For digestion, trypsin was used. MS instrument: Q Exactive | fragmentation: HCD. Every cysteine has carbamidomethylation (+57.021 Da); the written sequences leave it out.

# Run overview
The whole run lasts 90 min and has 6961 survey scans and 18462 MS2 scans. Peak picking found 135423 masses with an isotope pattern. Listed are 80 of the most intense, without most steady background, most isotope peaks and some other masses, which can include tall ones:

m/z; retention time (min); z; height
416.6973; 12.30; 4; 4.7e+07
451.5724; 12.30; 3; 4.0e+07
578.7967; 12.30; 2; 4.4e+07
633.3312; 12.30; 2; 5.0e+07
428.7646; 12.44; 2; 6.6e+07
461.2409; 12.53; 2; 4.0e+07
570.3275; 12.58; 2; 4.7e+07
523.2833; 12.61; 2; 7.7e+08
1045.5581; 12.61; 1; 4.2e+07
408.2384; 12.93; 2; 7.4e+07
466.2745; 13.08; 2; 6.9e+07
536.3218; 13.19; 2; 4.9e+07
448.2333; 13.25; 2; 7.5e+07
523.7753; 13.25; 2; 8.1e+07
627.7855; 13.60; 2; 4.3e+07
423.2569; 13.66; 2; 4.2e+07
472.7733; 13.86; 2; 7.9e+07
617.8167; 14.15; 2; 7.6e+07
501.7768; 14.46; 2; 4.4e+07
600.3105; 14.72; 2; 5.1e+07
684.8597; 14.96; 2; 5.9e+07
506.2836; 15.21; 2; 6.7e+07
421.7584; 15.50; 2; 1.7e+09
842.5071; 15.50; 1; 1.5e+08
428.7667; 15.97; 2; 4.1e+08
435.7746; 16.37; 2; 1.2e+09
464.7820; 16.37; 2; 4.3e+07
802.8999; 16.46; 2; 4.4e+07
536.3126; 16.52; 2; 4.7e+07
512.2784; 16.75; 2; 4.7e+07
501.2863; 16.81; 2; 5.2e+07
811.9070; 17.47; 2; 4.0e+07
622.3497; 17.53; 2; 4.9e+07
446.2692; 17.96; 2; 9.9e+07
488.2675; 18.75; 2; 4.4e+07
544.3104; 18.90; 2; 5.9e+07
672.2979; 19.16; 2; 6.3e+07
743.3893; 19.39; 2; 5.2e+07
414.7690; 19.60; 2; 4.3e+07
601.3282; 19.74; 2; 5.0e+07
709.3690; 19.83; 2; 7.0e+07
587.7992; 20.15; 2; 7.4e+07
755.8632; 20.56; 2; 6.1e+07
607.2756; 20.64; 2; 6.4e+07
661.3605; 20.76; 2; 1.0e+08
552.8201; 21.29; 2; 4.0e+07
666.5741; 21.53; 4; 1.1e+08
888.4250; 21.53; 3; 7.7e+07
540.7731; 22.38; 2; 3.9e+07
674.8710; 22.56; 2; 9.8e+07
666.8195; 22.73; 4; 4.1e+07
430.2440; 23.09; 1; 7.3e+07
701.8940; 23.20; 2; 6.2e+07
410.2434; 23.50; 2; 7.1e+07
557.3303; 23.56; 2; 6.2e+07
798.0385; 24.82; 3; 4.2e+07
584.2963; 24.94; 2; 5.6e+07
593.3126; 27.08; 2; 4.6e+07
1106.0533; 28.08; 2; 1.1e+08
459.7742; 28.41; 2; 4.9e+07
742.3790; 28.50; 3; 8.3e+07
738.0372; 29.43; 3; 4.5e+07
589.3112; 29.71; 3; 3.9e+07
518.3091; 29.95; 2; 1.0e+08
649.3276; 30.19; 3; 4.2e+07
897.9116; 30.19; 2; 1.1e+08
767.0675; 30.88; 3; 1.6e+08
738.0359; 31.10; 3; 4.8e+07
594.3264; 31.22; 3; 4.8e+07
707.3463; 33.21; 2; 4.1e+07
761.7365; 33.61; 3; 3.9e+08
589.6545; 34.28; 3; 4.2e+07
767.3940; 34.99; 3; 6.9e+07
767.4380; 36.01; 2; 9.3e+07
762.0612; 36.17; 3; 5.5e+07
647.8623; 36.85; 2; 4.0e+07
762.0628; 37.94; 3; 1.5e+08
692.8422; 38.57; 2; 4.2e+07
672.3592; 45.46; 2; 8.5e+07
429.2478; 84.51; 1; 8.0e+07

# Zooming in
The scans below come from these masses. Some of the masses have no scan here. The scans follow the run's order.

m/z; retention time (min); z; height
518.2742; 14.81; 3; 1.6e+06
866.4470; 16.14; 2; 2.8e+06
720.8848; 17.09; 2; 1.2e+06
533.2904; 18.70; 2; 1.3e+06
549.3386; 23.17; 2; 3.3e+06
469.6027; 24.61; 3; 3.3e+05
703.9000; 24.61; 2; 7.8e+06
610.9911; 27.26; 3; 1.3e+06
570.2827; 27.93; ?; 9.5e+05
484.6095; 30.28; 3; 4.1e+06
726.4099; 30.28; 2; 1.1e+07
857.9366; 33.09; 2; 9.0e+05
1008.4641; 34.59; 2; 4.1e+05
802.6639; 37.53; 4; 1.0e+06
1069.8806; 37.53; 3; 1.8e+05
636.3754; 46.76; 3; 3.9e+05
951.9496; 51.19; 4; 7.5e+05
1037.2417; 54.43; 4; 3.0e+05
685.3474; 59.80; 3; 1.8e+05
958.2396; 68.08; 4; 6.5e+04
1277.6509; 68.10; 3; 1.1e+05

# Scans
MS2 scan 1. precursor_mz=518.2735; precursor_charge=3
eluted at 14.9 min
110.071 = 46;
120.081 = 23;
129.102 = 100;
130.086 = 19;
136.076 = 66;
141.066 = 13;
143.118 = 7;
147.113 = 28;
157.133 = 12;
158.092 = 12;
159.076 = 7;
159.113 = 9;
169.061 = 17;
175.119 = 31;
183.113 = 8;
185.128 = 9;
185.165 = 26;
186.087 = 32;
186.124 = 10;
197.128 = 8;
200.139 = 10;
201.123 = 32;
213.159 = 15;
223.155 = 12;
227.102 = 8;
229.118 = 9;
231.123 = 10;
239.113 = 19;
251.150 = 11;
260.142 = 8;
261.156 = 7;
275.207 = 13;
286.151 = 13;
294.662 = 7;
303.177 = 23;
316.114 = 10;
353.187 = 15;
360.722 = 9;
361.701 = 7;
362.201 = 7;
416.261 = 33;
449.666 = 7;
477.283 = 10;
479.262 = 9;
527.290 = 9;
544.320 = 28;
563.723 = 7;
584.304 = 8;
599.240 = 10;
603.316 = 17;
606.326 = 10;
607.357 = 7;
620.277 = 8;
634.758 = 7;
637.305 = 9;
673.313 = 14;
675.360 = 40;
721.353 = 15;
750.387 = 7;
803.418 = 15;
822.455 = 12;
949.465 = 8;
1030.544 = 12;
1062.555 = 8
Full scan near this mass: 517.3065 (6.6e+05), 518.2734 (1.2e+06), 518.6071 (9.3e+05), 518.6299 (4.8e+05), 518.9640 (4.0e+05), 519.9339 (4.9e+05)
Call: ANVTHNIQMQLQR
Match confidence: 0.99
Not ruled out: -
Matched peaks:
110.071 = 46 "immonium H";
120.081 = 23 "?";
129.102 = 100 "?";
130.086 = 19 "?";
136.076 = 66 "?";
141.066 = 13 "?";
143.118 = 7 "?";
147.113 = 28 "?";
157.133 = 12 "?";
158.092 = 12 "a(2)";
159.076 = 7 "?";
159.113 = 9 "?";
169.061 = 17 "b(2)-17";
175.119 = 31 "y(1)";
183.113 = 8 "?";
185.128 = 9 "?";
185.165 = 26 "?";
186.087 = 32 "b(2)";
186.124 = 10 "?";
197.128 = 8 "?";
200.139 = 10 "?";
201.123 = 32 "?";
213.159 = 15 "?";
223.155 = 12 "?";
227.102 = 8 "?";
229.118 = 9 "?";
231.123 = 10 "?";
239.113 = 19 "?";
251.150 = 11 "?";
260.142 = 8 "?";
261.156 = 7 "?";
275.207 = 13 "?";
286.151 = 13 "y(2)-17";
294.662 = 7 "?";
303.177 = 23 "y(2)";
316.114 = 10 "?";
353.187 = 15 "?";
360.722 = 9 "?";
361.701 = 7 "?";
362.201 = 7 "?";
416.261 = 33 "y(3)";
449.666 = 7 "?";
477.283 = 10 "?";
479.262 = 9 "?";
527.290 = 9 "y(4)-17";
544.320 = 28 "y(4)";
563.723 = 7 "?";
584.304 = 8 "y(9)^2+";
599.240 = 10 "?";
603.316 = 17 "?";
606.326 = 10 "?";
607.357 = 7 "?";
620.277 = 8 "b(6)-17";
634.758 = 7 "?";
637.305 = 9 "b(6)";
673.313 = 14 "?";
675.360 = 40 "y(5)";
721.353 = 15 "?";
750.387 = 7 "b(7)";
803.418 = 15 "y(6)";
822.455 = 12 "?";
949.465 = 8 "?";
1030.544 = 12 "y(8)";
1062.555 = 8 "?"

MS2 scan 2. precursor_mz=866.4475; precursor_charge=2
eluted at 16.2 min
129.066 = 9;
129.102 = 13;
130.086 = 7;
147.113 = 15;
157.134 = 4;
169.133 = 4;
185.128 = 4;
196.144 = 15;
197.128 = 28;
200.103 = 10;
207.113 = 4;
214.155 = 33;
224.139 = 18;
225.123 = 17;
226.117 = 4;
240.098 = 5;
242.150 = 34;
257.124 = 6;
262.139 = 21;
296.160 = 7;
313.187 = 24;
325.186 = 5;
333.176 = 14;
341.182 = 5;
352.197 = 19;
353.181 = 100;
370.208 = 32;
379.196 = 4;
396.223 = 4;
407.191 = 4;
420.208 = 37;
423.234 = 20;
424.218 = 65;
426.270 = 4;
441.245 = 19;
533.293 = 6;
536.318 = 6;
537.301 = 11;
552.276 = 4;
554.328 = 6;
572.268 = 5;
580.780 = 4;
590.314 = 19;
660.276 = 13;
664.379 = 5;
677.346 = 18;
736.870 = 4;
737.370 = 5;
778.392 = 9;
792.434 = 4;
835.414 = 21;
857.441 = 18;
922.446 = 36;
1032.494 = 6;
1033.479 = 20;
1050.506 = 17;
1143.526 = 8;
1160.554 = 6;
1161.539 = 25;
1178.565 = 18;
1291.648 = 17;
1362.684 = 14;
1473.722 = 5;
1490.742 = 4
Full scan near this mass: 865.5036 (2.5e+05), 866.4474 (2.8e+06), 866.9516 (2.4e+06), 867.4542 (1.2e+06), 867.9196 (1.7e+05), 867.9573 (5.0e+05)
Call: QLQALQQSGTSGLSADK
Match confidence: 0.99
Not ruled out: -
Matched peaks:
129.066 = 9 "?";
129.102 = 13 "y(1)-18";
130.086 = 7 "y(1)-17";
147.113 = 15 "y(1)";
157.134 = 4 "internal AL-28";
169.133 = 4 "?";
185.128 = 4 "internal AL";
196.144 = 15 "?";
197.128 = 28 "?";
200.103 = 10 "internal QA";
207.113 = 4 "?";
214.155 = 33 "a(2)";
224.139 = 18 "b(2)-18";
225.123 = 17 "b(2)-17";
226.117 = 4 "?";
240.098 = 5 "?";
242.150 = 34 "b(2)";
257.124 = 6 "internal QQ";
262.139 = 21 "y(2)";
296.160 = 7 "?";
313.187 = 24 "internal LQA";
325.186 = 5 "?";
333.176 = 14 "y(3)";
341.182 = 5 "?";
352.197 = 19 "b(3)-18";
353.181 = 100 "b(3)-17";
370.208 = 32 "b(3)";
379.196 = 4 "?";
396.223 = 4 "?";
407.191 = 4 "?";
420.208 = 37 "y(4)";
423.234 = 20 "b(4)-18";
424.218 = 65 "b(4)-17";
426.270 = 4 "internal LQAL";
441.245 = 19 "b(4)";
533.293 = 6 "y(5)";
536.318 = 6 "b(5)-18";
537.301 = 11 "b(5)-17";
552.276 = 4 "?";
554.328 = 6 "b(5)";
572.268 = 5 "?";
580.780 = 4 "y(12)-18^2+";
590.314 = 19 "y(6)";
660.276 = 13 "?";
664.379 = 5 "b(6)-18";
677.346 = 18 "y(7)";
736.870 = 4 "y(15)-18^2+";
737.370 = 5 "y(15)-18^2+ 13C";
778.392 = 9 "y(8)";
792.434 = 4 "b(7)-18";
835.414 = 21 "y(9)";
857.441 = 18 "prec-18^2+";
922.446 = 36 "y(10)";
1032.494 = 6 "y(11)-18";
1033.479 = 20 "y(11)-17";
1050.506 = 17 "y(11)";
1143.526 = 8 "?";
1160.554 = 6 "y(12)-18";
1161.539 = 25 "y(12)-17";
1178.565 = 18 "y(12)";
1291.648 = 17 "y(13)";
1362.684 = 14 "y(14)";
1473.722 = 5 "y(15)-17";
1490.742 = 4 "y(15)"

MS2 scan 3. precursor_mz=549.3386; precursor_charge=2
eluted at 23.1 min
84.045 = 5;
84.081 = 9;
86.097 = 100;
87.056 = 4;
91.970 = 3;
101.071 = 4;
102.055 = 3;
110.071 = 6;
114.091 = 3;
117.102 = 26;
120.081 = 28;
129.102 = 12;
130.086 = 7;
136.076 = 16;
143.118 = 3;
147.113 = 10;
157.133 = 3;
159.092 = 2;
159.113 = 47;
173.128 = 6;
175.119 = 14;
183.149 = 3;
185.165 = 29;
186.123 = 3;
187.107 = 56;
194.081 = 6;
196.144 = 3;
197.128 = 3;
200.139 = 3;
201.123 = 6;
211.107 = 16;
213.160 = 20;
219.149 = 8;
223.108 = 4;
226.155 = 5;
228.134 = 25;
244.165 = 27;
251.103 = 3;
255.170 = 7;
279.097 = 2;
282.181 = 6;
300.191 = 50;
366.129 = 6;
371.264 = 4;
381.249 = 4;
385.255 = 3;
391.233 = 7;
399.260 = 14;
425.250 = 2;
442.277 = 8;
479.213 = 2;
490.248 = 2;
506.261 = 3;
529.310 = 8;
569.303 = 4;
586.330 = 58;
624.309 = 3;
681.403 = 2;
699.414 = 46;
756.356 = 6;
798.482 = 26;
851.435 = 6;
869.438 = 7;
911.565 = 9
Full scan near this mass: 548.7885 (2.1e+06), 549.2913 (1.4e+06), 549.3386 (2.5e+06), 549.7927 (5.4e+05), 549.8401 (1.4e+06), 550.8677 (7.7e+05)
Call: SVIVIGSGPIR
Match confidence: 0.99
Not ruled out: -
Matched peaks:
84.045 = 5 "?";
84.081 = 9 "?";
86.097 = 100 "immonium L/I";
87.056 = 4 "?";
91.970 = 3 "?";
101.071 = 4 "?";
102.055 = 3 "?";
110.071 = 6 "?";
114.091 = 3 "?";
117.102 = 26 "?";
120.081 = 28 "?";
129.102 = 12 "?";
130.086 = 7 "?";
136.076 = 16 "?";
143.118 = 3 "?";
147.113 = 10 "?";
157.133 = 3 "?";
159.092 = 2 "?";
159.113 = 47 "a(2)";
173.128 = 6 "?";
175.119 = 14 "y(1)";
183.149 = 3 "?";
185.165 = 29 "internal VI-28";
186.123 = 3 "?";
187.107 = 56 "b(2)";
194.081 = 6 "?";
196.144 = 3 "?";
197.128 = 3 "?";
200.139 = 3 "?";
201.123 = 6 "?";
211.107 = 16 "?";
213.160 = 20 "internal VI";
219.149 = 8 "?";
223.108 = 4 "?";
226.155 = 5 "?";
228.134 = 25 "?";
244.165 = 27 "?";
251.103 = 3 "?";
255.170 = 7 "?";
279.097 = 2 "?";
282.181 = 6 "b(3)-18";
300.191 = 50 "b(3)";
366.129 = 6 "?";
371.264 = 4 "a(4)";
381.249 = 4 "b(4)-18";
385.255 = 3 "y(3)";
391.233 = 7 "y(8)-17^2+";
399.260 = 14 "b(4)";
425.250 = 2 "y(4)-17";
442.277 = 8 "y(4)";
479.213 = 2 "?";
490.248 = 2 "?";
506.261 = 3 "?";
529.310 = 8 "y(5)";
569.303 = 4 "y(6)-17";
586.330 = 58 "y(6)";
624.309 = 3 "?";
681.403 = 2 "y(7)-18";
699.414 = 46 "y(7)";
756.356 = 6 "?";
798.482 = 26 "y(8)";
851.435 = 6 "?";
869.438 = 7 "?";
911.565 = 9 "y(9)"

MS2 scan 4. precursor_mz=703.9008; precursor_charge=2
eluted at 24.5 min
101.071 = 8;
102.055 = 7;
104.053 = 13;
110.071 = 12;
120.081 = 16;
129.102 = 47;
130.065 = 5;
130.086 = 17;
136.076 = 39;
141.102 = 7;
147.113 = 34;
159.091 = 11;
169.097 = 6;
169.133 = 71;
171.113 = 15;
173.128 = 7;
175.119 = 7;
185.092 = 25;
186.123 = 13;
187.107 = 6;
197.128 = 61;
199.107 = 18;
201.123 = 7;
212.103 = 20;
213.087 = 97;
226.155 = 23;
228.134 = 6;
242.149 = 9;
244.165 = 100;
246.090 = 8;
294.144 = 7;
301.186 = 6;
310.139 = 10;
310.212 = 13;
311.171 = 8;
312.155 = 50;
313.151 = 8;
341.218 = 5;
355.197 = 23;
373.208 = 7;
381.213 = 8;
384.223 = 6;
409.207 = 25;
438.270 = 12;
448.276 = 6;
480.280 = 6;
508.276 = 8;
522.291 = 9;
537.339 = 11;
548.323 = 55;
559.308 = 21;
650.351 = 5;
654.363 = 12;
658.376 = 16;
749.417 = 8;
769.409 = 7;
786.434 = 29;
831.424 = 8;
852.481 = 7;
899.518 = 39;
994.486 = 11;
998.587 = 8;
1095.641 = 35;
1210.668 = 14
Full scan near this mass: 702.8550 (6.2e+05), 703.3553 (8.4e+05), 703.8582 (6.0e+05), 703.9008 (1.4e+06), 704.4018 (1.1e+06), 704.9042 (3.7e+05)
Call: VPDPVIQVSVEPK
Match confidence: 0.99
Not ruled out: -
Matched peaks:
101.071 = 8 "immonium Q";
102.055 = 7 "immonium E";
104.053 = 13 "?";
110.071 = 12 "?";
120.081 = 16 "?";
129.102 = 47 "y(1)-18";
130.065 = 5 "?";
130.086 = 17 "y(1)-17";
136.076 = 39 "?";
141.102 = 7 "?";
147.113 = 34 "y(1)";
159.091 = 11 "?";
169.097 = 6 "internal VS-18";
169.133 = 71 "a(2)";
171.113 = 15 "?";
173.128 = 7 "?";
175.119 = 7 "?";
185.092 = 25 "internal PD-28";
186.123 = 13 "?";
187.107 = 6 "internal VS";
197.128 = 61 "b(2)";
199.107 = 18 "?";
201.123 = 7 "?";
212.103 = 20 "?";
213.087 = 97 "internal PD";
226.155 = 23 "y(2)-18";
228.134 = 6 "internal QV";
242.149 = 9 "internal IQ";
244.165 = 100 "y(2)";
246.090 = 8 "?";
294.144 = 7 "b(3)-18";
301.186 = 6 "?";
310.139 = 10 "internal PDP";
310.212 = 13 "internal PVI";
311.171 = 8 "?";
312.155 = 50 "b(3)";
313.151 = 8 "?";
341.218 = 5 "internal VIQ";
355.197 = 23 "y(3)-18";
373.208 = 7 "y(3)";
381.213 = 8 "a(4)";
384.223 = 6 "?";
409.207 = 25 "b(4)";
438.270 = 12 "internal PVIQ";
448.276 = 6 "?";
480.280 = 6 "a(5)";
508.276 = 8 "b(5)";
522.291 = 9 "internal PDPVI";
537.339 = 11 "internal PVIQV";
548.323 = 55 "y(10)^2+";
559.308 = 21 "y(5)";
650.351 = 5 "internal PDPVIQ";
654.363 = 12 "y(12)^2+";
658.376 = 16 "y(6)";
749.417 = 8 "b(7)";
769.409 = 7 "y(7)-17";
786.434 = 29 "y(7)";
831.424 = 8 "?";
852.481 = 7 "?";
899.518 = 39 "y(8)";
994.486 = 11 "?";
998.587 = 8 "y(9)";
1095.641 = 35 "y(10)";
1210.668 = 14 "y(11)"

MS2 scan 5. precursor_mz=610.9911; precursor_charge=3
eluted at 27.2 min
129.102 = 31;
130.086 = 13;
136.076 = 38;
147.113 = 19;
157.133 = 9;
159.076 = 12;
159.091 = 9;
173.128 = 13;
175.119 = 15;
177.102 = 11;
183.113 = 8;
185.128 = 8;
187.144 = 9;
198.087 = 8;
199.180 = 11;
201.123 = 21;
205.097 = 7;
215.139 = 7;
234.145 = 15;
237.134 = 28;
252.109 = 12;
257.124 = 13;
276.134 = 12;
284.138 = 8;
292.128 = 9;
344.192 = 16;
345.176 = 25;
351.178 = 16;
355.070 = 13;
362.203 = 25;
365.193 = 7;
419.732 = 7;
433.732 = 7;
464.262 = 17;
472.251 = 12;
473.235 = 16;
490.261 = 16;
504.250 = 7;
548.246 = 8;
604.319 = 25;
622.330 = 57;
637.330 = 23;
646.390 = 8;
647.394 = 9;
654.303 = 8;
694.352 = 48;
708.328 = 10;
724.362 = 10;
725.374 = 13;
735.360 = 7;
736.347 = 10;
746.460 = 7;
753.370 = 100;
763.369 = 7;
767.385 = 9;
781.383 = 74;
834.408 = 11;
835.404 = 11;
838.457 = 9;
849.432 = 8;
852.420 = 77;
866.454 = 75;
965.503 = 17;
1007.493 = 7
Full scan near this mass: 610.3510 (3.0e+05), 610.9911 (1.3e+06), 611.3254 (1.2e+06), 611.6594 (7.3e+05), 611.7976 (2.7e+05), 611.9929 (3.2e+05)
Call: VHNLSAMLIASGFQQSK
Match confidence: 0.99
Not ruled out: -
Matched peaks:
129.102 = 31 "y(1)-18";
130.086 = 13 "y(1)-17";
136.076 = 38 "?";
147.113 = 19 "y(1)";
157.133 = 9 "internal IA-28";
159.076 = 12 "internal SA";
159.091 = 9 "?";
173.128 = 13 "internal LS-28";
175.119 = 15 "?";
177.102 = 11 "internal GF-28";
183.113 = 8 "internal LS-18";
185.128 = 8 "internal IA";
187.144 = 9 "?";
198.087 = 8 "?";
199.180 = 11 "?";
201.123 = 21 "internal LS";
205.097 = 7 "internal GF";
215.139 = 7 "?";
234.145 = 15 "y(2)";
237.134 = 28 "b(2)";
252.109 = 12 "internal HN";
257.124 = 13 "internal QQ";
276.134 = 12 "internal FQ";
284.138 = 8 "?";
292.128 = 9 "internal SGF";
344.192 = 16 "y(3)-18";
345.176 = 25 "y(3)-17";
351.178 = 16 "b(3)";
355.070 = 13 "?";
362.203 = 25 "y(3)";
365.193 = 7 "internal HNL";
419.732 = 7 "?";
433.732 = 7 "b(8)^2+";
464.262 = 17 "b(4)";
472.251 = 12 "y(4)-18";
473.235 = 16 "y(4)-17";
490.261 = 16 "y(4)";
504.250 = 7 "?";
548.246 = 8 "?";
604.319 = 25 "b(6)-18";
622.330 = 57 "b(6)";
637.330 = 23 "y(5)";
646.390 = 8 "?";
647.394 = 9 "?";
654.303 = 8 "?";
694.352 = 48 "y(6)";
708.328 = 10 "?";
724.362 = 10 "?";
725.374 = 13 "a(7)";
735.360 = 7 "b(7)-18";
736.347 = 10 "b(7)-17";
746.460 = 7 "?";
753.370 = 100 "b(7)";
763.369 = 7 "y(7)-18";
767.385 = 9 "?";
781.383 = 74 "y(7)";
834.408 = 11 "y(8)-18";
835.404 = 11 "y(8)-18 13C";
838.457 = 9 "a(8)";
849.432 = 8 "b(8)-17";
852.420 = 77 "y(8)";
866.454 = 75 "b(8)";
965.503 = 17 "y(9)";
1007.493 = 7 "?"

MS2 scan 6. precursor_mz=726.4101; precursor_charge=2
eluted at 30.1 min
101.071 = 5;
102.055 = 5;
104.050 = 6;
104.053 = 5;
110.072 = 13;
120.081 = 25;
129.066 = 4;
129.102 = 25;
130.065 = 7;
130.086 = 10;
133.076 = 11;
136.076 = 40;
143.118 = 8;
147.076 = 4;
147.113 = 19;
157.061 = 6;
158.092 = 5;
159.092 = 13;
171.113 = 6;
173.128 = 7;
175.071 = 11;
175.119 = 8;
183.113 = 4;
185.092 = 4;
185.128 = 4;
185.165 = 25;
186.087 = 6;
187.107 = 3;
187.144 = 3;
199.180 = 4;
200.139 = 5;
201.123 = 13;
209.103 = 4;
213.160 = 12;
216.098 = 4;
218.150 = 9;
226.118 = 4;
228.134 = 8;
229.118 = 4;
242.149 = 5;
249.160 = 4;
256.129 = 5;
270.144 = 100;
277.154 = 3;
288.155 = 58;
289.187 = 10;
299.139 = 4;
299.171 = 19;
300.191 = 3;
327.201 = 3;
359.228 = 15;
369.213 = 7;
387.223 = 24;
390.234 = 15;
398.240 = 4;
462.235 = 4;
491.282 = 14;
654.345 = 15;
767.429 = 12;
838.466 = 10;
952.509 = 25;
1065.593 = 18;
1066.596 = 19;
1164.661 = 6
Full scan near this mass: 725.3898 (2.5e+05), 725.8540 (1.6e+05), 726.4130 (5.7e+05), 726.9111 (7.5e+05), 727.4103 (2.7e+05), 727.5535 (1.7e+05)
Call: SSLVINALYTTAAK
Match confidence: 0.99
Not ruled out: -
Matched peaks:
101.071 = 5 "?";
102.055 = 5 "?";
104.050 = 6 "?";
104.053 = 5 "?";
110.072 = 13 "?";
120.081 = 25 "?";
129.066 = 4 "?";
129.102 = 25 "y(1)-18";
130.065 = 7 "?";
130.086 = 10 "y(1)-17";
133.076 = 11 "?";
136.076 = 40 "immonium Y";
143.118 = 8 "?";
147.076 = 4 "a(2)";
147.113 = 19 "y(1)";
157.061 = 6 "b(2)-18";
158.092 = 5 "internal NA-28";
159.092 = 13 "?";
171.113 = 6 "?";
173.128 = 7 "?";
175.071 = 11 "b(2)";
175.119 = 8 "?";
183.113 = 4 "?";
185.092 = 4 "?";
185.128 = 4 "internal AL";
185.165 = 25 "internal LV-28";
186.087 = 6 "internal NA";
187.107 = 3 "?";
187.144 = 3 "?";
199.180 = 4 "?";
200.139 = 5 "y(2)-18";
201.123 = 13 "y(2)-17";
209.103 = 4 "?";
213.160 = 12 "internal LV";
216.098 = 4 "?";
218.150 = 9 "y(2)";
226.118 = 4 "?";
228.134 = 8 "internal IN";
229.118 = 4 "?";
242.149 = 5 "?";
249.160 = 4 "internal LY-28";
256.129 = 5 "?";
270.144 = 100 "b(3)-18";
277.154 = 3 "internal LY";
288.155 = 58 "b(3)";
289.187 = 10 "y(3)";
299.139 = 4 "?";
299.171 = 19 "internal INA";
300.191 = 3 "internal SLV";
327.201 = 3 "internal VIN";
359.228 = 15 "a(4)";
369.213 = 7 "b(4)-18";
387.223 = 24 "b(4)";
390.234 = 15 "y(4)";
398.240 = 4 "internal VINA";
462.235 = 4 "internal NALY";
491.282 = 14 "y(5)";
654.345 = 15 "y(6)";
767.429 = 12 "y(7)";
838.466 = 10 "y(8)";
952.509 = 25 "y(9)";
1065.593 = 18 "y(10)";
1066.596 = 19 "y(10) 13C";
1164.661 = 6 "y(11)"

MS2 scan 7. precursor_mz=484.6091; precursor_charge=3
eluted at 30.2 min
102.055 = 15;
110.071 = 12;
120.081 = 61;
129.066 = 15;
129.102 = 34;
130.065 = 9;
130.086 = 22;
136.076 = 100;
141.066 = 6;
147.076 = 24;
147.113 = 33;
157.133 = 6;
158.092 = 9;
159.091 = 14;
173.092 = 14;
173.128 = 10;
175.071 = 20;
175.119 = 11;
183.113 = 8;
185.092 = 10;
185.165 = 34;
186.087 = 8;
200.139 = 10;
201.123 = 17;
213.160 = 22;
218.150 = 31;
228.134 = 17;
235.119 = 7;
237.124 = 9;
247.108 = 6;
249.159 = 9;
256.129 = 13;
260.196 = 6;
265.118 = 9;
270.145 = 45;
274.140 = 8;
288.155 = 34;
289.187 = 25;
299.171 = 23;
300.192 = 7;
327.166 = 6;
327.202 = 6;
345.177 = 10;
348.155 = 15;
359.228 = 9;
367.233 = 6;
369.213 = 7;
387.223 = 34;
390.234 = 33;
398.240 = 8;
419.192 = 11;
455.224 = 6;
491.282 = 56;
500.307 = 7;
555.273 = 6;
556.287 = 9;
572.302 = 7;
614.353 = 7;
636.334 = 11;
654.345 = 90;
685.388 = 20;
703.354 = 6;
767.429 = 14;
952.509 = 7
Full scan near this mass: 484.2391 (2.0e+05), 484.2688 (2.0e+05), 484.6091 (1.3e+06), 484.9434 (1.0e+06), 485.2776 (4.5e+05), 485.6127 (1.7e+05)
The same neutral mass as scan 6, in a different charge state and at about the same time. Shared peaks include that scan's y(1), y(2), y(3), y(4), y(5), y(6), y(7) and y(9).
Call: SSLVINALYTTAAK
Match confidence: 0.99
Not ruled out: -
Matched peaks:
102.055 = 15 "?";
110.071 = 12 "?";
120.081 = 61 "?";
129.066 = 15 "?";
129.102 = 34 "y(1)-18";
130.065 = 9 "?";
130.086 = 22 "y(1)-17";
136.076 = 100 "immonium Y";
141.066 = 6 "?";
147.076 = 24 "a(2)";
147.113 = 33 "y(1)";
157.133 = 6 "?";
158.092 = 9 "internal NA-28";
159.091 = 14 "?";
173.092 = 14 "internal TA";
173.128 = 10 "?";
175.071 = 20 "b(2)";
175.119 = 11 "?";
183.113 = 8 "?";
185.092 = 10 "?";
185.165 = 34 "internal LV-28";
186.087 = 8 "internal NA";
200.139 = 10 "y(2)-18";
201.123 = 17 "y(2)-17";
213.160 = 22 "internal LV";
218.150 = 31 "y(2)";
228.134 = 17 "internal IN";
235.119 = 7 "?";
237.124 = 9 "internal YT-28";
247.108 = 6 "internal YT-18";
249.159 = 9 "?";
256.129 = 13 "internal TTA-18";
260.196 = 6 "?";
265.118 = 9 "internal YT";
270.145 = 45 "b(3)-18";
274.140 = 8 "internal TTA";
288.155 = 34 "b(3)";
289.187 = 25 "y(3)";
299.171 = 23 "internal INA";
300.192 = 7 "internal SLV";
327.166 = 6 "?";
327.202 = 6 "internal VIN";
345.177 = 10 "internal TTAA";
348.155 = 15 "?";
359.228 = 9 "a(4)";
367.233 = 6 "?";
369.213 = 7 "b(4)-18";
387.223 = 34 "b(4)";
390.234 = 33 "y(4)";
398.240 = 8 "internal VINA";
419.192 = 11 "?";
455.224 = 6 "?";
491.282 = 56 "y(5)";
500.307 = 7 "b(5)";
555.273 = 6 "?";
556.287 = 9 "?";
572.302 = 7 "?";
614.353 = 7 "b(6)";
636.334 = 11 "y(6)-18";
654.345 = 90 "y(6)";
685.388 = 20 "b(7)";
703.354 = 6 "?";
767.429 = 14 "y(7)";
952.509 = 7 "y(9)"

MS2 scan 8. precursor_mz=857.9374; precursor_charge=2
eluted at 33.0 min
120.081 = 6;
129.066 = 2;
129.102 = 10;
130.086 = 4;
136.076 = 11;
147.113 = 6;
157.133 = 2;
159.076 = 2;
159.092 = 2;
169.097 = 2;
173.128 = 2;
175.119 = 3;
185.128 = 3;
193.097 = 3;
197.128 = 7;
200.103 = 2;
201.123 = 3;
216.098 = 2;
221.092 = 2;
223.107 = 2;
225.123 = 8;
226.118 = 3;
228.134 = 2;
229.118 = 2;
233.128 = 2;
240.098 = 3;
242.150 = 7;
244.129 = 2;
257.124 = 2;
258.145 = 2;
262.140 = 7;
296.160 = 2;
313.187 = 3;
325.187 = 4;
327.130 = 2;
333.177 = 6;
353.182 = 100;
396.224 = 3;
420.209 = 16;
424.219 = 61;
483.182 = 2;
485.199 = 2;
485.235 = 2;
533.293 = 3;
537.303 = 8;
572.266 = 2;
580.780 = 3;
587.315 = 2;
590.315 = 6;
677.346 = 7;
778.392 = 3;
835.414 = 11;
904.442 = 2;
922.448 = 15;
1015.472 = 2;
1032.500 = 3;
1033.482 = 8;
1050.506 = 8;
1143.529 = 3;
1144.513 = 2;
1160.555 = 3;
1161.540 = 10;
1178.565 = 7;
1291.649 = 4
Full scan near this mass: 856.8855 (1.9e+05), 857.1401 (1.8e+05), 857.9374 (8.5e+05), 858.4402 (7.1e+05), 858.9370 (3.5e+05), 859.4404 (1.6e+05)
Compared with scan 2, this peptide measures about 17.02 Da lighter. The peaks in common include scan 2's y(6), y(7), y(8), y(9), y(10), y(11), y(12) and y(13). Shifted by that mass: that scan's b(2) to 225.123, b(3) to 353.182, b(4) to 424.219, b(5) to 537.303.
Call: [Gln->pyro-Glu]-QLQALQQSGTSGLSADK
Match confidence: 0.99
Not ruled out: -
Matched peaks:
120.081 = 6 "?";
129.066 = 2 "?";
129.102 = 10 "y(1)-18";
130.086 = 4 "y(1)-17";
136.076 = 11 "?";
147.113 = 6 "y(1)";
157.133 = 2 "internal AL-28";
159.076 = 2 "internal GT";
159.092 = 2 "?";
169.097 = 2 "?";
173.128 = 2 "internal LS-28";
175.119 = 3 "?";
185.128 = 3 "internal AL";
193.097 = 3 "?";
197.128 = 7 "a(2)";
200.103 = 2 "internal QA";
201.123 = 3 "internal LS";
216.098 = 2 "internal QS";
221.092 = 2 "?";
223.107 = 2 "?";
225.123 = 8 "b(2)";
226.118 = 3 "?";
228.134 = 2 "?";
229.118 = 2 "?";
233.128 = 2 "?";
240.098 = 3 "?";
242.150 = 7 "internal LQ";
244.129 = 2 "y(2)-18";
257.124 = 2 "internal QQ";
258.145 = 2 "internal SGL";
262.140 = 7 "y(2)";
296.160 = 2 "?";
313.187 = 3 "internal LQA";
325.187 = 4 "a(3)";
327.130 = 2 "?";
333.177 = 6 "y(3)";
353.182 = 100 "b(3)";
396.224 = 3 "a(4)";
420.209 = 16 "y(4)";
424.219 = 61 "b(4)";
483.182 = 2 "?";
485.199 = 2 "?";
485.235 = 2 "?";
533.293 = 3 "y(5)";
537.303 = 8 "b(5)";
572.266 = 2 "?";
580.780 = 3 "y(12)-18^2+";
587.315 = 2 "?";
590.315 = 6 "y(6)";
677.346 = 7 "y(7)";
778.392 = 3 "y(8)";
835.414 = 11 "y(9)";
904.442 = 2 "y(10)-18";
922.448 = 15 "y(10)";
1015.472 = 2 "?";
1032.500 = 3 "y(11)-18";
1033.482 = 8 "y(11)-17";
1050.506 = 8 "y(11)";
1143.529 = 3 "?";
1144.513 = 2 "?";
1160.555 = 3 "y(12)-18";
1161.540 = 10 "y(12)-17";
1178.565 = 7 "y(12)";
1291.649 = 4 "y(13)"

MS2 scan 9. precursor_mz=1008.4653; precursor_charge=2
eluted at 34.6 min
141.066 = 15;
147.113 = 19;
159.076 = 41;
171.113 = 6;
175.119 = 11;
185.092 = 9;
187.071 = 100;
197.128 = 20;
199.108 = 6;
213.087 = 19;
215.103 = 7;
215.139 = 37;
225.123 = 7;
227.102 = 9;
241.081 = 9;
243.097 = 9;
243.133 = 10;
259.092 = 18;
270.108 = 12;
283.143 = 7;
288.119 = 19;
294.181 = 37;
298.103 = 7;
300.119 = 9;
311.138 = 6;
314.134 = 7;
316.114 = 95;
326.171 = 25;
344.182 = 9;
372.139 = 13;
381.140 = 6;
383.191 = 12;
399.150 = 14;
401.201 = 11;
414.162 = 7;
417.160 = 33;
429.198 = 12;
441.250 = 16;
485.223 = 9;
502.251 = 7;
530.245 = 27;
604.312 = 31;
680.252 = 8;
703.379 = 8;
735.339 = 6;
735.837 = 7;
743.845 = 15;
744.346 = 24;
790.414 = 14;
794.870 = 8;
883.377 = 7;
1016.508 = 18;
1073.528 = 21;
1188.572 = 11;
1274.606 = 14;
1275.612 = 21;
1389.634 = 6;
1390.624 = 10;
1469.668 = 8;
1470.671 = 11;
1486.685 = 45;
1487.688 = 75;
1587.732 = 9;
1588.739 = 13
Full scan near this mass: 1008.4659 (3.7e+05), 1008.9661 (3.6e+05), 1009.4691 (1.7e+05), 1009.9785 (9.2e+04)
Call: GEEITPDSNGPESVYFFK
Match confidence: 0.99
Not ruled out: -
Matched peaks:
141.066 = 15 "?";
147.113 = 19 "y(1)";
159.076 = 41 "a(2)";
171.113 = 6 "internal TP-28";
175.119 = 11 "?";
185.092 = 9 "internal PD-28";
187.071 = 100 "b(2)";
197.128 = 20 "internal IT-18";
199.108 = 6 "internal TP";
213.087 = 19 "internal PD";
215.103 = 7 "?";
215.139 = 37 "internal IT";
225.123 = 7 "internal EI-18";
227.102 = 9 "internal PE";
241.081 = 9 "internal EE-18";
243.097 = 9 "?";
243.133 = 10 "internal EI";
259.092 = 18 "internal EE";
270.108 = 12 "?";
283.143 = 7 "internal YF-28";
288.119 = 19 "a(3)";
294.181 = 37 "y(2)";
298.103 = 7 "b(3)-18";
300.119 = 9 "internal PDS";
311.138 = 6 "internal YF";
314.134 = 7 "internal TPD";
316.114 = 95 "b(3)";
326.171 = 25 "internal EIT-18";
344.182 = 9 "internal EIT";
372.139 = 13 "?";
381.140 = 6 "?";
383.191 = 12 "?";
399.150 = 14 "?";
401.201 = 11 "a(4)";
414.162 = 7 "internal PDSN";
417.160 = 33 "?";
429.198 = 12 "b(4)";
441.250 = 16 "y(3)";
485.223 = 9 "?";
502.251 = 7 "a(5)";
530.245 = 27 "b(5)";
604.312 = 31 "y(4)";
680.252 = 8 "?";
703.379 = 8 "y(5)";
735.339 = 6 "y(13)-17^2+";
735.837 = 7 "y(13)-17^2+ 13C";
743.845 = 15 "y(13)^2+";
744.346 = 24 "y(13)^2+ 13C";
790.414 = 14 "y(6)";
794.870 = 8 "?";
883.377 = 7 "?";
1016.508 = 18 "y(8)";
1073.528 = 21 "y(9)";
1188.572 = 11 "?";
1274.606 = 14 "y(11)";
1275.612 = 21 "y(11) 13C";
1389.634 = 6 "y(12)";
1390.624 = 10 "?";
1469.668 = 8 "y(13)-17";
1470.671 = 11 "y(13)-17 13C";
1486.685 = 45 "y(13)";
1487.688 = 75 "y(13) 13C";
1587.732 = 9 "y(14)";
1588.739 = 13 "y(14) 13C"

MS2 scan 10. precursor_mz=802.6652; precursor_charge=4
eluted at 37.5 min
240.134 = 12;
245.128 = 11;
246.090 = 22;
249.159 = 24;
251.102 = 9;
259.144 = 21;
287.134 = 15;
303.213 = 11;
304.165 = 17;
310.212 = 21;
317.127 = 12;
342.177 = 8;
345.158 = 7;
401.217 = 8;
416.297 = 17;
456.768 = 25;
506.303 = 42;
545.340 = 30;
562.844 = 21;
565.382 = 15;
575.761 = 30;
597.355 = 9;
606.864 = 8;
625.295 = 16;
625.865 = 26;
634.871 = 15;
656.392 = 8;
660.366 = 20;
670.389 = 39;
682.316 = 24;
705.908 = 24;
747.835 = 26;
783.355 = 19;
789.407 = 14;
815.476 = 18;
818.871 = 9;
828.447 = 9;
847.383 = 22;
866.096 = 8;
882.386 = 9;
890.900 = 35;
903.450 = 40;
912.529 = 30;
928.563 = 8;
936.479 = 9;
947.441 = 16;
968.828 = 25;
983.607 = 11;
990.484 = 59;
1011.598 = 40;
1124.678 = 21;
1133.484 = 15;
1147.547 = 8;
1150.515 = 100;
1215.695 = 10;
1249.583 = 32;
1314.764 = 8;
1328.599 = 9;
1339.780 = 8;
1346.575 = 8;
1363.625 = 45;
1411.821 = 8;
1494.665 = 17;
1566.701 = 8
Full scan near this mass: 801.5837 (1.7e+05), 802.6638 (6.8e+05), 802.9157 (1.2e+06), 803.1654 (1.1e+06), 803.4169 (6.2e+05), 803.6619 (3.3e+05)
Call: VGFPVLVRPSYVLSGAAMNVCSNEDELKR
Match confidence: 0.99
Not ruled out: -
Matched peaks:
240.134 = 12 "?";
245.128 = 11 "internal FP";
246.090 = 22 "internal MN";
249.159 = 24 "?";
251.102 = 9 "internal SY";
259.144 = 21 "?";
287.134 = 15 "internal SGAA";
303.213 = 11 "y(2)";
304.165 = 17 "b(3)";
310.212 = 21 "internal PVL";
317.127 = 12 "internal AMN";
342.177 = 8 "?";
345.158 = 7 "internal MNV";
401.217 = 8 "b(4)";
416.297 = 17 "y(3)";
456.768 = 25 "?";
506.303 = 42 "?";
545.340 = 30 "y(4)";
562.844 = 21 "?";
565.382 = 15 "internal PVLVR";
575.761 = 30 "y(9)^2+";
597.355 = 9 "?";
606.864 = 8 "?";
625.295 = 16 "y(10)^2+";
625.865 = 26 "?";
634.871 = 15 "?";
656.392 = 8 "?";
660.366 = 20 "y(5)";
670.389 = 39 "?";
682.316 = 24 "y(11)^2+";
705.908 = 24 "b(13)-17^2+";
747.835 = 26 "y(12)^2+";
783.355 = 19 "y(13)^2+";
789.407 = 14 "y(6)";
815.476 = 18 "?";
818.871 = 9 "y(14)^2+";
828.447 = 9 "?";
847.383 = 22 "y(15)^2+";
866.096 = 8 "?";
882.386 = 9 "y(16)-17^2+";
890.900 = 35 "y(16)^2+";
903.450 = 40 "y(7)";
912.529 = 30 "?";
928.563 = 8 "?";
936.479 = 9 "y(25)^3+";
947.441 = 16 "y(17)^2+";
968.828 = 25 "y(26)^3+";
983.607 = 11 "?";
990.484 = 59 "y(8)";
1011.598 = 40 "?";
1124.678 = 21 "?";
1133.484 = 15 "y(9)-17";
1147.547 = 8 "?";
1150.515 = 100 "y(9)";
1215.695 = 10 "b(11)";
1249.583 = 32 "y(10)";
1314.764 = 8 "b(12)";
1328.599 = 9 "?";
1339.780 = 8 "?";
1346.575 = 8 "?";
1363.625 = 45 "y(11)";
1411.821 = 8 "?";
1494.665 = 17 "y(12)";
1566.701 = 8 "?"

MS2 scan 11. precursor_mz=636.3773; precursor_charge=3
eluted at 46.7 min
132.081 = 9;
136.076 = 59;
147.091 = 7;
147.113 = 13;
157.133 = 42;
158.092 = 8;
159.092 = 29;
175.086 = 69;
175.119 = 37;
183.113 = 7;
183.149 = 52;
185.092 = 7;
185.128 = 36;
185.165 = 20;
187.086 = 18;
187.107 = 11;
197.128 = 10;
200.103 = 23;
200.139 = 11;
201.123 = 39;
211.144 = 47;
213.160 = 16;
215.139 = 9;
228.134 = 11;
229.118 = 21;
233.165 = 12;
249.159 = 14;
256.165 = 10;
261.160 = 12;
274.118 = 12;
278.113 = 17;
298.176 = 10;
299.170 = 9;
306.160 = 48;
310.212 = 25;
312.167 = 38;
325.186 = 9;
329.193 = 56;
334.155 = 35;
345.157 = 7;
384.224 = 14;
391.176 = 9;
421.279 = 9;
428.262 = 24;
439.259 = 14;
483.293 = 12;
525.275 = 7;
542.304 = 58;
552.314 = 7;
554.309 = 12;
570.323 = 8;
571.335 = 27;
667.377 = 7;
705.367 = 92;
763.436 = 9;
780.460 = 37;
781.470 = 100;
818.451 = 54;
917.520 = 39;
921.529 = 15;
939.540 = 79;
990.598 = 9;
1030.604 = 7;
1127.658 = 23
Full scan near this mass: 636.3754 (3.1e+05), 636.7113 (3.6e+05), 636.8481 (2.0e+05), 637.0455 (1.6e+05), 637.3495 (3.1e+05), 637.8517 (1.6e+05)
Call: AIAQVSPLPIVLYNVPGR
Match confidence: 0.99
Not ruled out: -
Matched peaks:
132.081 = 9 "?";
136.076 = 59 "immonium Y";
147.091 = 7 "?";
147.113 = 13 "?";
157.133 = 42 "a(2)";
158.092 = 8 "y(1)-17";
159.092 = 29 "?";
175.086 = 69 "?";
175.119 = 37 "y(1)";
183.113 = 7 "?";
183.149 = 52 "internal PL-28";
185.092 = 7 "internal SP";
185.128 = 36 "b(2)";
185.165 = 20 "internal IV-28";
187.086 = 18 "?";
187.107 = 11 "internal VS";
197.128 = 10 "internal VP";
200.103 = 23 "internal AQ";
200.139 = 11 "internal QV-28";
201.123 = 39 "?";
211.144 = 47 "internal PL";
213.160 = 16 "internal IV";
215.139 = 9 "?";
228.134 = 11 "internal QV";
229.118 = 21 "?";
233.165 = 12 "?";
249.159 = 14 "?";
256.165 = 10 "b(3)";
261.160 = 12 "?";
274.118 = 12 "?";
278.113 = 17 "internal YN";
298.176 = 10 "internal SPL";
299.170 = 9 "internal AQV";
306.160 = 48 "?";
310.212 = 25 "internal PIV";
312.167 = 38 "y(3)-17";
325.186 = 9 "?";
329.193 = 56 "y(3)";
334.155 = 35 "?";
345.157 = 7 "?";
384.224 = 14 "b(4)";
391.176 = 9 "?";
421.279 = 9 "internal PLPI";
428.262 = 24 "y(4)";
439.259 = 14 "?";
483.293 = 12 "b(5)";
525.275 = 7 "y(5)-17";
542.304 = 58 "y(5)";
552.314 = 7 "b(6)-18";
554.309 = 12 "?";
570.323 = 8 "b(6)";
571.335 = 27 "?";
667.377 = 7 "b(7)";
705.367 = 92 "y(6)";
763.436 = 9 "b(8)-17";
780.460 = 37 "b(8)";
781.470 = 100 "?";
818.451 = 54 "y(7)";
917.520 = 39 "y(8)";
921.529 = 15 "?";
939.540 = 79 "?";
990.598 = 9 "b(10)";
1030.604 = 7 "y(9)";
1127.658 = 23 "y(10)"

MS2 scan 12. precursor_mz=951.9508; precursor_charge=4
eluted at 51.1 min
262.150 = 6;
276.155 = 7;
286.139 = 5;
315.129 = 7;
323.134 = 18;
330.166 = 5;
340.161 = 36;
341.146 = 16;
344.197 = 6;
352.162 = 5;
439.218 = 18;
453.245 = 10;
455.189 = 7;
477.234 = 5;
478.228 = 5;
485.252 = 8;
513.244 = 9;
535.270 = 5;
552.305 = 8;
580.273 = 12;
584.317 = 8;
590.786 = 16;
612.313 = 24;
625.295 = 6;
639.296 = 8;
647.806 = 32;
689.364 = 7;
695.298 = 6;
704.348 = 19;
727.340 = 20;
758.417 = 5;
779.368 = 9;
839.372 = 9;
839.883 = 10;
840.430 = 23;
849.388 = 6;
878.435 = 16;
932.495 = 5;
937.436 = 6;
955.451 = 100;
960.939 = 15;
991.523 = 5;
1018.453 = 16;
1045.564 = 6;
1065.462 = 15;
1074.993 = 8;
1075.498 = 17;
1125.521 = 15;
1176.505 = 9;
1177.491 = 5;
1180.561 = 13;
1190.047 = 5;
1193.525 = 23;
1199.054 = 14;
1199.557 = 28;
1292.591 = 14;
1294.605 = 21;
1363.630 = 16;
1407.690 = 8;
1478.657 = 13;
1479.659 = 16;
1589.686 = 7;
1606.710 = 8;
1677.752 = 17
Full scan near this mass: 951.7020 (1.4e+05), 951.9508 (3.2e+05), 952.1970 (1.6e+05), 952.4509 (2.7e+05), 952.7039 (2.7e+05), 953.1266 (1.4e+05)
Call: FLDHVDIDPQNIFTLDGSVAQDAVQDTCHLYEK picked at isotope +1
Match confidence: 0.99
Not ruled out: -
Matched peaks:
262.150 = 6 "?";
276.155 = 7 "y(2)";
286.139 = 5 "internal LDG";
315.129 = 7 "internal AQD";
323.134 = 18 "?";
330.166 = 5 "internal TLD";
340.161 = 36 "internal PQN";
341.146 = 16 "internal DPQ";
344.197 = 6 "?";
352.162 = 5 "internal DHV";
439.218 = 18 "y(3)";
453.245 = 10 "internal PQNI";
455.189 = 7 "internal DPQN";
477.234 = 5 "internal FTLD";
478.228 = 5 "b(8)^2+";
485.252 = 8 "a(4)";
513.244 = 9 "b(4)";
535.270 = 5 "?";
552.305 = 8 "y(4)";
580.273 = 12 "?";
584.317 = 8 "a(5)";
590.786 = 16 "b(10)^2+";
612.313 = 24 "b(5)";
625.295 = 6 "?";
639.296 = 8 "b(11)-17^2+";
647.806 = 32 "b(11)^2+";
689.364 = 7 "y(5)";
695.298 = 6 "?";
704.348 = 19 "b(12)^2+";
727.340 = 20 "b(6)";
758.417 = 5 "?";
779.368 = 9 "?";
839.372 = 9 "y(14)^2+";
839.883 = 10 "?";
840.430 = 23 "b(7)";
849.388 = 6 "y(6)";
878.435 = 16 "?";
932.495 = 5 "?";
937.436 = 6 "b(8)-18";
955.451 = 100 "b(8)";
960.939 = 15 "y(17)^2+";
991.523 = 5 "?";
1018.453 = 16 "y(18)^2+";
1045.564 = 6 "?";
1065.462 = 15 "y(8)";
1074.993 = 8 "y(19)^2+";
1075.498 = 17 "y(19)^2+ 13C";
1125.521 = 15 "y(20)^2+";
1176.505 = 9 "y(9)-17";
1177.491 = 5 "?";
1180.561 = 13 "b(10)";
1190.047 = 5 "y(21)-18^2+";
1193.525 = 23 "y(9)";
1199.054 = 14 "y(21)^2+";
1199.557 = 28 "y(21)^2+ 13C";
1292.591 = 14 "y(10)";
1294.605 = 21 "b(11)";
1363.630 = 16 "y(11)";
1407.690 = 8 "b(12)";
1478.657 = 13 "y(12)";
1479.659 = 16 "y(12) 13C";
1589.686 = 7 "y(13)-17";
1606.710 = 8 "y(13)";
1677.752 = 17 "y(14)"

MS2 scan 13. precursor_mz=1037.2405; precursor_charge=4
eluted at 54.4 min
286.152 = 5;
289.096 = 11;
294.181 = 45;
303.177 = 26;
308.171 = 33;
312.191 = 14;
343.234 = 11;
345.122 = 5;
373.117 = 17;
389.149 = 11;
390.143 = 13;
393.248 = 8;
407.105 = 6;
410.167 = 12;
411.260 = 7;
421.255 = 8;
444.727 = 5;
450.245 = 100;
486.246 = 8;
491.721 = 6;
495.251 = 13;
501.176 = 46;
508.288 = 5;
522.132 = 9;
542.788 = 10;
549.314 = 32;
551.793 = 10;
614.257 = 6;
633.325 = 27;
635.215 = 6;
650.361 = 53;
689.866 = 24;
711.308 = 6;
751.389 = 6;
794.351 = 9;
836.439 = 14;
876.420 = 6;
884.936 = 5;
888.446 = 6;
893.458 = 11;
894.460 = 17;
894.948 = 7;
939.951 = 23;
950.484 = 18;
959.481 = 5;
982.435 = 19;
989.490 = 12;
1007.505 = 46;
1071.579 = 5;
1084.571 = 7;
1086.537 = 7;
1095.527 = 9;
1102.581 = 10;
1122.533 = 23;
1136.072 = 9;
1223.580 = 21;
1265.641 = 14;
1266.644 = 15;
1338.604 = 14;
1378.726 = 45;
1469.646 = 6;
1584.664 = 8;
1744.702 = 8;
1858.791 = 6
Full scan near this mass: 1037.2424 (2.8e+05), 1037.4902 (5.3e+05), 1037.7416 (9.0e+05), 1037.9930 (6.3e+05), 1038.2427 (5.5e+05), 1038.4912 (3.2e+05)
Call: GHILSGWHTIYLPDCQPLTVLCDMDTDGGGWTVFQR
Match confidence: 0.99
Not ruled out: -
Matched peaks:
286.152 = 5 "y(2)-17";
289.096 = 11 "internal CQ";
294.181 = 45 "internal PLT-18";
303.177 = 26 "y(2)";
308.171 = 33 "b(3)";
312.191 = 14 "internal PLT";
343.234 = 11 "?";
345.122 = 5 "?";
373.117 = 17 "internal PDC";
389.149 = 11 "internal LCD";
390.143 = 13 "?";
393.248 = 8 "?";
407.105 = 6 "internal CDM";
410.167 = 12 "?";
411.260 = 7 "internal PLTV";
421.255 = 8 "b(4)";
444.727 = 5 "b(8)^2+";
450.245 = 100 "y(3)";
486.246 = 8 "b(9)-18^2+";
491.721 = 6 "?";
495.251 = 13 "b(9)^2+";
501.176 = 46 "internal PDCQ";
508.288 = 5 "b(5)";
522.132 = 9 "internal CDMD";
542.788 = 10 "b(10)-18^2+";
549.314 = 32 "y(4)";
551.793 = 10 "b(10)^2+";
614.257 = 6 "?";
633.325 = 27 "b(11)^2+";
635.215 = 6 "?";
650.361 = 53 "y(5)";
689.866 = 24 "b(12)^2+";
711.308 = 6 "internal PDCQPL";
751.389 = 6 "b(7)";
794.351 = 9 "?";
836.439 = 14 "y(6)";
876.420 = 6 "?";
884.936 = 5 "?";
888.446 = 6 "b(8)";
893.458 = 11 "y(7)";
894.460 = 17 "?";
894.948 = 7 "?";
939.951 = 23 "b(16)^2+";
950.484 = 18 "y(8)";
959.481 = 5 "?";
982.435 = 19 "?";
989.490 = 12 "b(9)";
1007.505 = 46 "y(9)";
1071.579 = 5 "?";
1084.571 = 7 "b(10)-18";
1086.537 = 7 "b(19)-18^2+";
1095.527 = 9 "?";
1102.581 = 10 "b(10)";
1122.533 = 23 "y(10)";
1136.072 = 9 "b(20)-18^2+";
1223.580 = 21 "y(11)";
1265.641 = 14 "b(11)";
1266.644 = 15 "b(11) 13C";
1338.604 = 14 "y(12)";
1378.726 = 45 "b(12)";
1469.646 = 6 "y(13)";
1584.664 = 8 "y(14)";
1744.702 = 8 "y(15)";
1858.791 = 6 "?"

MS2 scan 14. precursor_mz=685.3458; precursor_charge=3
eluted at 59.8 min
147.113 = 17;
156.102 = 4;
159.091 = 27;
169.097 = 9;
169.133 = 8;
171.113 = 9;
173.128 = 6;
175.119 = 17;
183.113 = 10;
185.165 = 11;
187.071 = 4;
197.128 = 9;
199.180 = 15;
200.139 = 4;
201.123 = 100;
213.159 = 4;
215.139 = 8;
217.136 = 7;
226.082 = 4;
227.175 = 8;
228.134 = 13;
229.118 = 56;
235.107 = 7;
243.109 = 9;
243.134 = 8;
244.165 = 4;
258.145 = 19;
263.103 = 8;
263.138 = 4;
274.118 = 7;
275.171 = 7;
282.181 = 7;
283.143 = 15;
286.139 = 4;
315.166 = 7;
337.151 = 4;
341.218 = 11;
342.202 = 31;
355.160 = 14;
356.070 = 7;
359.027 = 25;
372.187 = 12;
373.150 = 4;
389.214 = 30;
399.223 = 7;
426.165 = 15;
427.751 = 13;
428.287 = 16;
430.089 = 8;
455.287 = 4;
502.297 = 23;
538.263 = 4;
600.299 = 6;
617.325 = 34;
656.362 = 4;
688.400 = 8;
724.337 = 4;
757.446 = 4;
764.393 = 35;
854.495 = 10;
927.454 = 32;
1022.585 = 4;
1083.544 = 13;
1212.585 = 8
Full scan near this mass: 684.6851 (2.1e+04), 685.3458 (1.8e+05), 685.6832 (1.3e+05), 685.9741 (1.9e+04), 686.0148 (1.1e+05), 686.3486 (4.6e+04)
Call: DILLNSWEGVYFDINQK
Match confidence: 0.99
Not ruled out: -
Matched peaks:
147.113 = 17 "y(1)";
156.102 = 4 "?";
159.091 = 27 "immonium W";
169.097 = 9 "?";
169.133 = 8 "?";
171.113 = 9 "?";
173.128 = 6 "?";
175.119 = 17 "?";
183.113 = 10 "?";
185.165 = 11 "?";
187.071 = 4 "internal EG";
197.128 = 9 "?";
199.180 = 15 "internal IL-28";
200.139 = 4 "internal LN-28";
201.123 = 100 "a(2)";
213.159 = 4 "?";
215.139 = 8 "?";
217.136 = 7 "?";
226.082 = 4 "?";
227.175 = 8 "internal IL";
228.134 = 13 "internal LN";
229.118 = 56 "b(2)";
235.107 = 7 "internal FD-28";
243.109 = 9 "internal NQ";
243.134 = 8 "?";
244.165 = 4 "?";
258.145 = 19 "y(2)-17";
263.103 = 8 "internal FD";
263.138 = 4 "internal VY";
274.118 = 7 "internal SW";
275.171 = 7 "y(2)";
282.181 = 7 "?";
283.143 = 15 "?";
286.139 = 4 "internal EGV";
315.166 = 7 "internal LNS";
337.151 = 4 "?";
341.218 = 11 "internal LLN";
342.202 = 31 "b(3)";
355.160 = 14 "?";
356.070 = 7 "?";
359.027 = 25 "?";
372.187 = 12 "y(3)-17";
373.150 = 4 "internal WEG";
389.214 = 30 "y(3)";
399.223 = 7 "?";
426.165 = 15 "internal YFD";
427.751 = 13 "?";
428.287 = 16 "?";
430.089 = 8 "?";
455.287 = 4 "b(4)";
502.297 = 23 "y(4)";
538.263 = 4 "?";
600.299 = 6 "y(5)-17";
617.325 = 34 "y(5)";
656.362 = 4 "b(6)";
688.400 = 8 "?";
724.337 = 4 "?";
757.446 = 4 "?";
764.393 = 35 "y(6)";
854.495 = 10 "?";
927.454 = 32 "y(7)";
1022.585 = 4 "?";
1083.544 = 13 "y(9)";
1212.585 = 8 "y(10)"

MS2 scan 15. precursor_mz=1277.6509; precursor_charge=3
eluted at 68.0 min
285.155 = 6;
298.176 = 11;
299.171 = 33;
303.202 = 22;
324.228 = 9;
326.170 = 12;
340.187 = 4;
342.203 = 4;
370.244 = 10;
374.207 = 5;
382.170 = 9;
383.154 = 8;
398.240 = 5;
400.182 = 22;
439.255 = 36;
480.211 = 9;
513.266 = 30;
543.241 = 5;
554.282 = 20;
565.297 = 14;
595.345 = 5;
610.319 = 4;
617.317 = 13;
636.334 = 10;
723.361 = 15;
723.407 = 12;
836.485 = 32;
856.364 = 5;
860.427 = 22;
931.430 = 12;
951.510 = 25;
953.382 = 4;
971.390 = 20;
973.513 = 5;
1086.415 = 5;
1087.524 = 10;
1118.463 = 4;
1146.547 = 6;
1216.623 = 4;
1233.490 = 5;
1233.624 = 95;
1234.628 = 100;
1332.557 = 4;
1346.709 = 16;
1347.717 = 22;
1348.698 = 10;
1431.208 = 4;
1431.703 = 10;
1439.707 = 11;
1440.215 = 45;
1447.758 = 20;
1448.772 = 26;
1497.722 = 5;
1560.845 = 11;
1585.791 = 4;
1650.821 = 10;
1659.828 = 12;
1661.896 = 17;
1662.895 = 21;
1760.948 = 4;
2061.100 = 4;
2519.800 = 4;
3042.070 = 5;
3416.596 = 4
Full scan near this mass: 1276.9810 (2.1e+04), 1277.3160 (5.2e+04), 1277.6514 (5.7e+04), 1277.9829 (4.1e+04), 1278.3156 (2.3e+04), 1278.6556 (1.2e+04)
Call: IQGVDPILDPSEGGLGEEDFVTLTLPYLHSAFDGVK picked at isotope +2
Match confidence: 0.99
Not ruled out: -
Matched peaks:
285.155 = 6 "internal QGV";
298.176 = 11 "?";
299.171 = 33 "b(3)";
303.202 = 22 "y(3)";
324.228 = 9 "internal PIL";
326.170 = 12 "internal DPI";
340.187 = 4 "?";
342.203 = 4 "internal ILD";
370.244 = 10 "a(4)";
374.207 = 5 "internal LPY";
382.170 = 9 "?";
383.154 = 8 "?";
398.240 = 5 "b(4)";
400.182 = 22 "internal QGVD";
439.255 = 36 "internal DPIL";
480.211 = 9 "?";
513.266 = 30 "b(5)";
543.241 = 5 "?";
554.282 = 20 "?";
565.297 = 14 "y(5)";
595.345 = 5 "?";
610.319 = 4 "b(6)";
617.317 = 13 "y(11)^2+";
636.334 = 10 "y(6)";
723.361 = 15 "y(7)";
723.407 = 12 "b(7)";
836.485 = 32 "b(8)";
856.364 = 5 "?";
860.427 = 22 "y(8)";
931.430 = 12 "?";
951.510 = 25 "b(9)";
953.382 = 4 "?";
971.390 = 20 "?";
973.513 = 5 "y(9)";
1086.415 = 5 "?";
1087.524 = 10 "?";
1118.463 = 4 "?";
1146.547 = 6 "?";
1216.623 = 4 "?";
1233.490 = 5 "?";
1233.624 = 95 "y(11)";
1234.628 = 100 "y(11) 13C";
1332.557 = 4 "?";
1346.709 = 16 "y(12)";
1347.717 = 22 "y(12) 13C";
1348.698 = 10 "?";
1431.208 = 4 "y(27)-17^2+";
1431.703 = 10 "y(27)-17^2+ 13C";
1439.707 = 11 "y(27)^2+";
1440.215 = 45 "y(27)^2+ 13C";
1447.758 = 20 "y(13)";
1448.772 = 26 "y(13) 13C";
1497.722 = 5 "?";
1560.845 = 11 "y(14)";
1585.791 = 4 "?";
1650.821 = 10 "?";
1659.828 = 12 "b(17)-18";
1661.896 = 17 "y(15)";
1662.895 = 21 "y(15) 13C";
1760.948 = 4 "y(16)";
2061.100 = 4 "?";
2519.800 = 4 "?";
3042.070 = 5 "?";
3416.596 = 4 "?"

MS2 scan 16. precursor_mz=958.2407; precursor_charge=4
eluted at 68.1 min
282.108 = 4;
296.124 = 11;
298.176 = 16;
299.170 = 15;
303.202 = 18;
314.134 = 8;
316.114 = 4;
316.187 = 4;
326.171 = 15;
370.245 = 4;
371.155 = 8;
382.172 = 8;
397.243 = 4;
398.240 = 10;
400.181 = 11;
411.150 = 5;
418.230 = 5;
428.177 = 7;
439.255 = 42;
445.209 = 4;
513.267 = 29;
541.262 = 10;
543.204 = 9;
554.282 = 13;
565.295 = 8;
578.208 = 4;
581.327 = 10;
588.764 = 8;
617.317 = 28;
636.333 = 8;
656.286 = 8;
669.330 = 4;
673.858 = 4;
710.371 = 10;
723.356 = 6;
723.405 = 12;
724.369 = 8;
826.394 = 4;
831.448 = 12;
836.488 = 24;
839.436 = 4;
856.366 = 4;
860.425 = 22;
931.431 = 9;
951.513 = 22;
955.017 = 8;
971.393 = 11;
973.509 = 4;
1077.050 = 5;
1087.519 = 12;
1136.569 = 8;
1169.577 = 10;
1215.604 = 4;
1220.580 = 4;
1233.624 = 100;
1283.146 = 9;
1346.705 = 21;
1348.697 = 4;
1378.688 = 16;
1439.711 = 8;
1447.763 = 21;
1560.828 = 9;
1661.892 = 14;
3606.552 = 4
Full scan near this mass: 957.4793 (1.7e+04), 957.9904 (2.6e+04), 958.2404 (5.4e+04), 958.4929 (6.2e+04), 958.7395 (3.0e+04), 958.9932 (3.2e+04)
Call: IQGVDPILDPSEGGLGEEDFVTLTLPYLHSAFDGVK picked at isotope +1
Match confidence: 0.99
Not ruled out: -
Matched peaks:
282.108 = 4 "?";
296.124 = 11 "internal PSE-18";
298.176 = 16 "internal TLT-18";
299.170 = 15 "b(3)";
303.202 = 18 "y(3)";
314.134 = 8 "internal PSE";
316.114 = 4 "internal GEE";
316.187 = 4 "internal TLT";
326.171 = 15 "internal DPI";
370.245 = 4 "a(4)";
371.155 = 8 "internal PSEG";
382.172 = 8 "?";
397.243 = 4 "?";
398.240 = 10 "b(4)";
400.181 = 11 "internal QGVD";
411.150 = 5 "?";
418.230 = 5 "y(4)";
428.177 = 7 "internal PSEGG";
439.255 = 42 "internal DPIL";
445.209 = 4 "?";
513.267 = 29 "b(5)";
541.262 = 10 "internal PSEGGL";
543.204 = 9 "?";
554.282 = 13 "?";
565.295 = 8 "y(5)";
578.208 = 4 "?";
581.327 = 10 "?";
588.764 = 8 "?";
617.317 = 28 "y(11)^2+";
636.333 = 8 "y(6)";
656.286 = 8 "?";
669.330 = 4 "?";
673.858 = 4 "y(12)^2+";
710.371 = 10 "?";
723.356 = 6 "y(7)";
723.405 = 12 "b(7)";
724.369 = 8 "?";
826.394 = 4 "?";
831.448 = 12 "y(15)^2+";
836.488 = 24 "b(8)";
839.436 = 4 "?";
856.366 = 4 "?";
860.425 = 22 "y(8)";
931.431 = 9 "?";
951.513 = 22 "b(9)";
955.017 = 8 "?";
971.393 = 11 "?";
973.509 = 4 "y(9)";
1077.050 = 5 "?";
1087.519 = 12 "?";
1136.569 = 8 "y(10)";
1169.577 = 10 "y(21)^2+";
1215.604 = 4 "y(11)-18";
1220.580 = 4 "?";
1233.624 = 100 "y(11)";
1283.146 = 9 "y(24)^2+";
1346.705 = 21 "y(12)";
1348.697 = 4 "?";
1378.688 = 16 "b(14)";
1439.711 = 8 "y(27)^2+";
1447.763 = 21 "y(13)";
1560.828 = 9 "y(14)";
1661.892 = 14 "y(15)";
3606.552 = 4 "?"

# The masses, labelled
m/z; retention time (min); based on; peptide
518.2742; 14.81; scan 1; ANVTHNIQMQLQR
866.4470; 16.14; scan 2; QLQALQQSGTSGLSADK
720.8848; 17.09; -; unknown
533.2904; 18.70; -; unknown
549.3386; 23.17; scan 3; SVIVIGSGPIR
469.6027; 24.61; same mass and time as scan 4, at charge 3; VPDPVIQVSVEPK
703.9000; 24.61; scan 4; VPDPVIQVSVEPK
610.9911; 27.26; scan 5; VHNLSAMLIASGFQQSK
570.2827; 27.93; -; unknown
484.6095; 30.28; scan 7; SSLVINALYTTAAK
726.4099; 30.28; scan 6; SSLVINALYTTAAK
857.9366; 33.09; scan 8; [Gln->pyro-Glu]-QLQALQQSGTSGLSADK
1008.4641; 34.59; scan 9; GEEITPDSNGPESVYFFK
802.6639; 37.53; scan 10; VGFPVLVRPSYVLSGAAMNVCSNEDELKR
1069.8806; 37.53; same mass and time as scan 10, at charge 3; VGFPVLVRPSYVLSGAAMNVCSNEDELKR
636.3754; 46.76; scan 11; AIAQVSPLPIVLYNVPGR
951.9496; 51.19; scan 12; FLDHVDIDPQNIFTLDGSVAQDAVQDTCHLYEK picked at isotope +1
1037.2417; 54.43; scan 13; GHILSGWHTIYLPDCQPLTVLCDMDTDGGGWTVFQR
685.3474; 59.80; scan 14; DILLNSWEGVYFDINQK
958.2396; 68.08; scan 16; IQGVDPILDPSEGGLGEEDFVTLTLPYLHSAFDGVK picked at isotope +1
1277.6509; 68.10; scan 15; IQGVDPILDPSEGGLGEEDFVTLTLPYLHSAFDGVK picked at isotope +2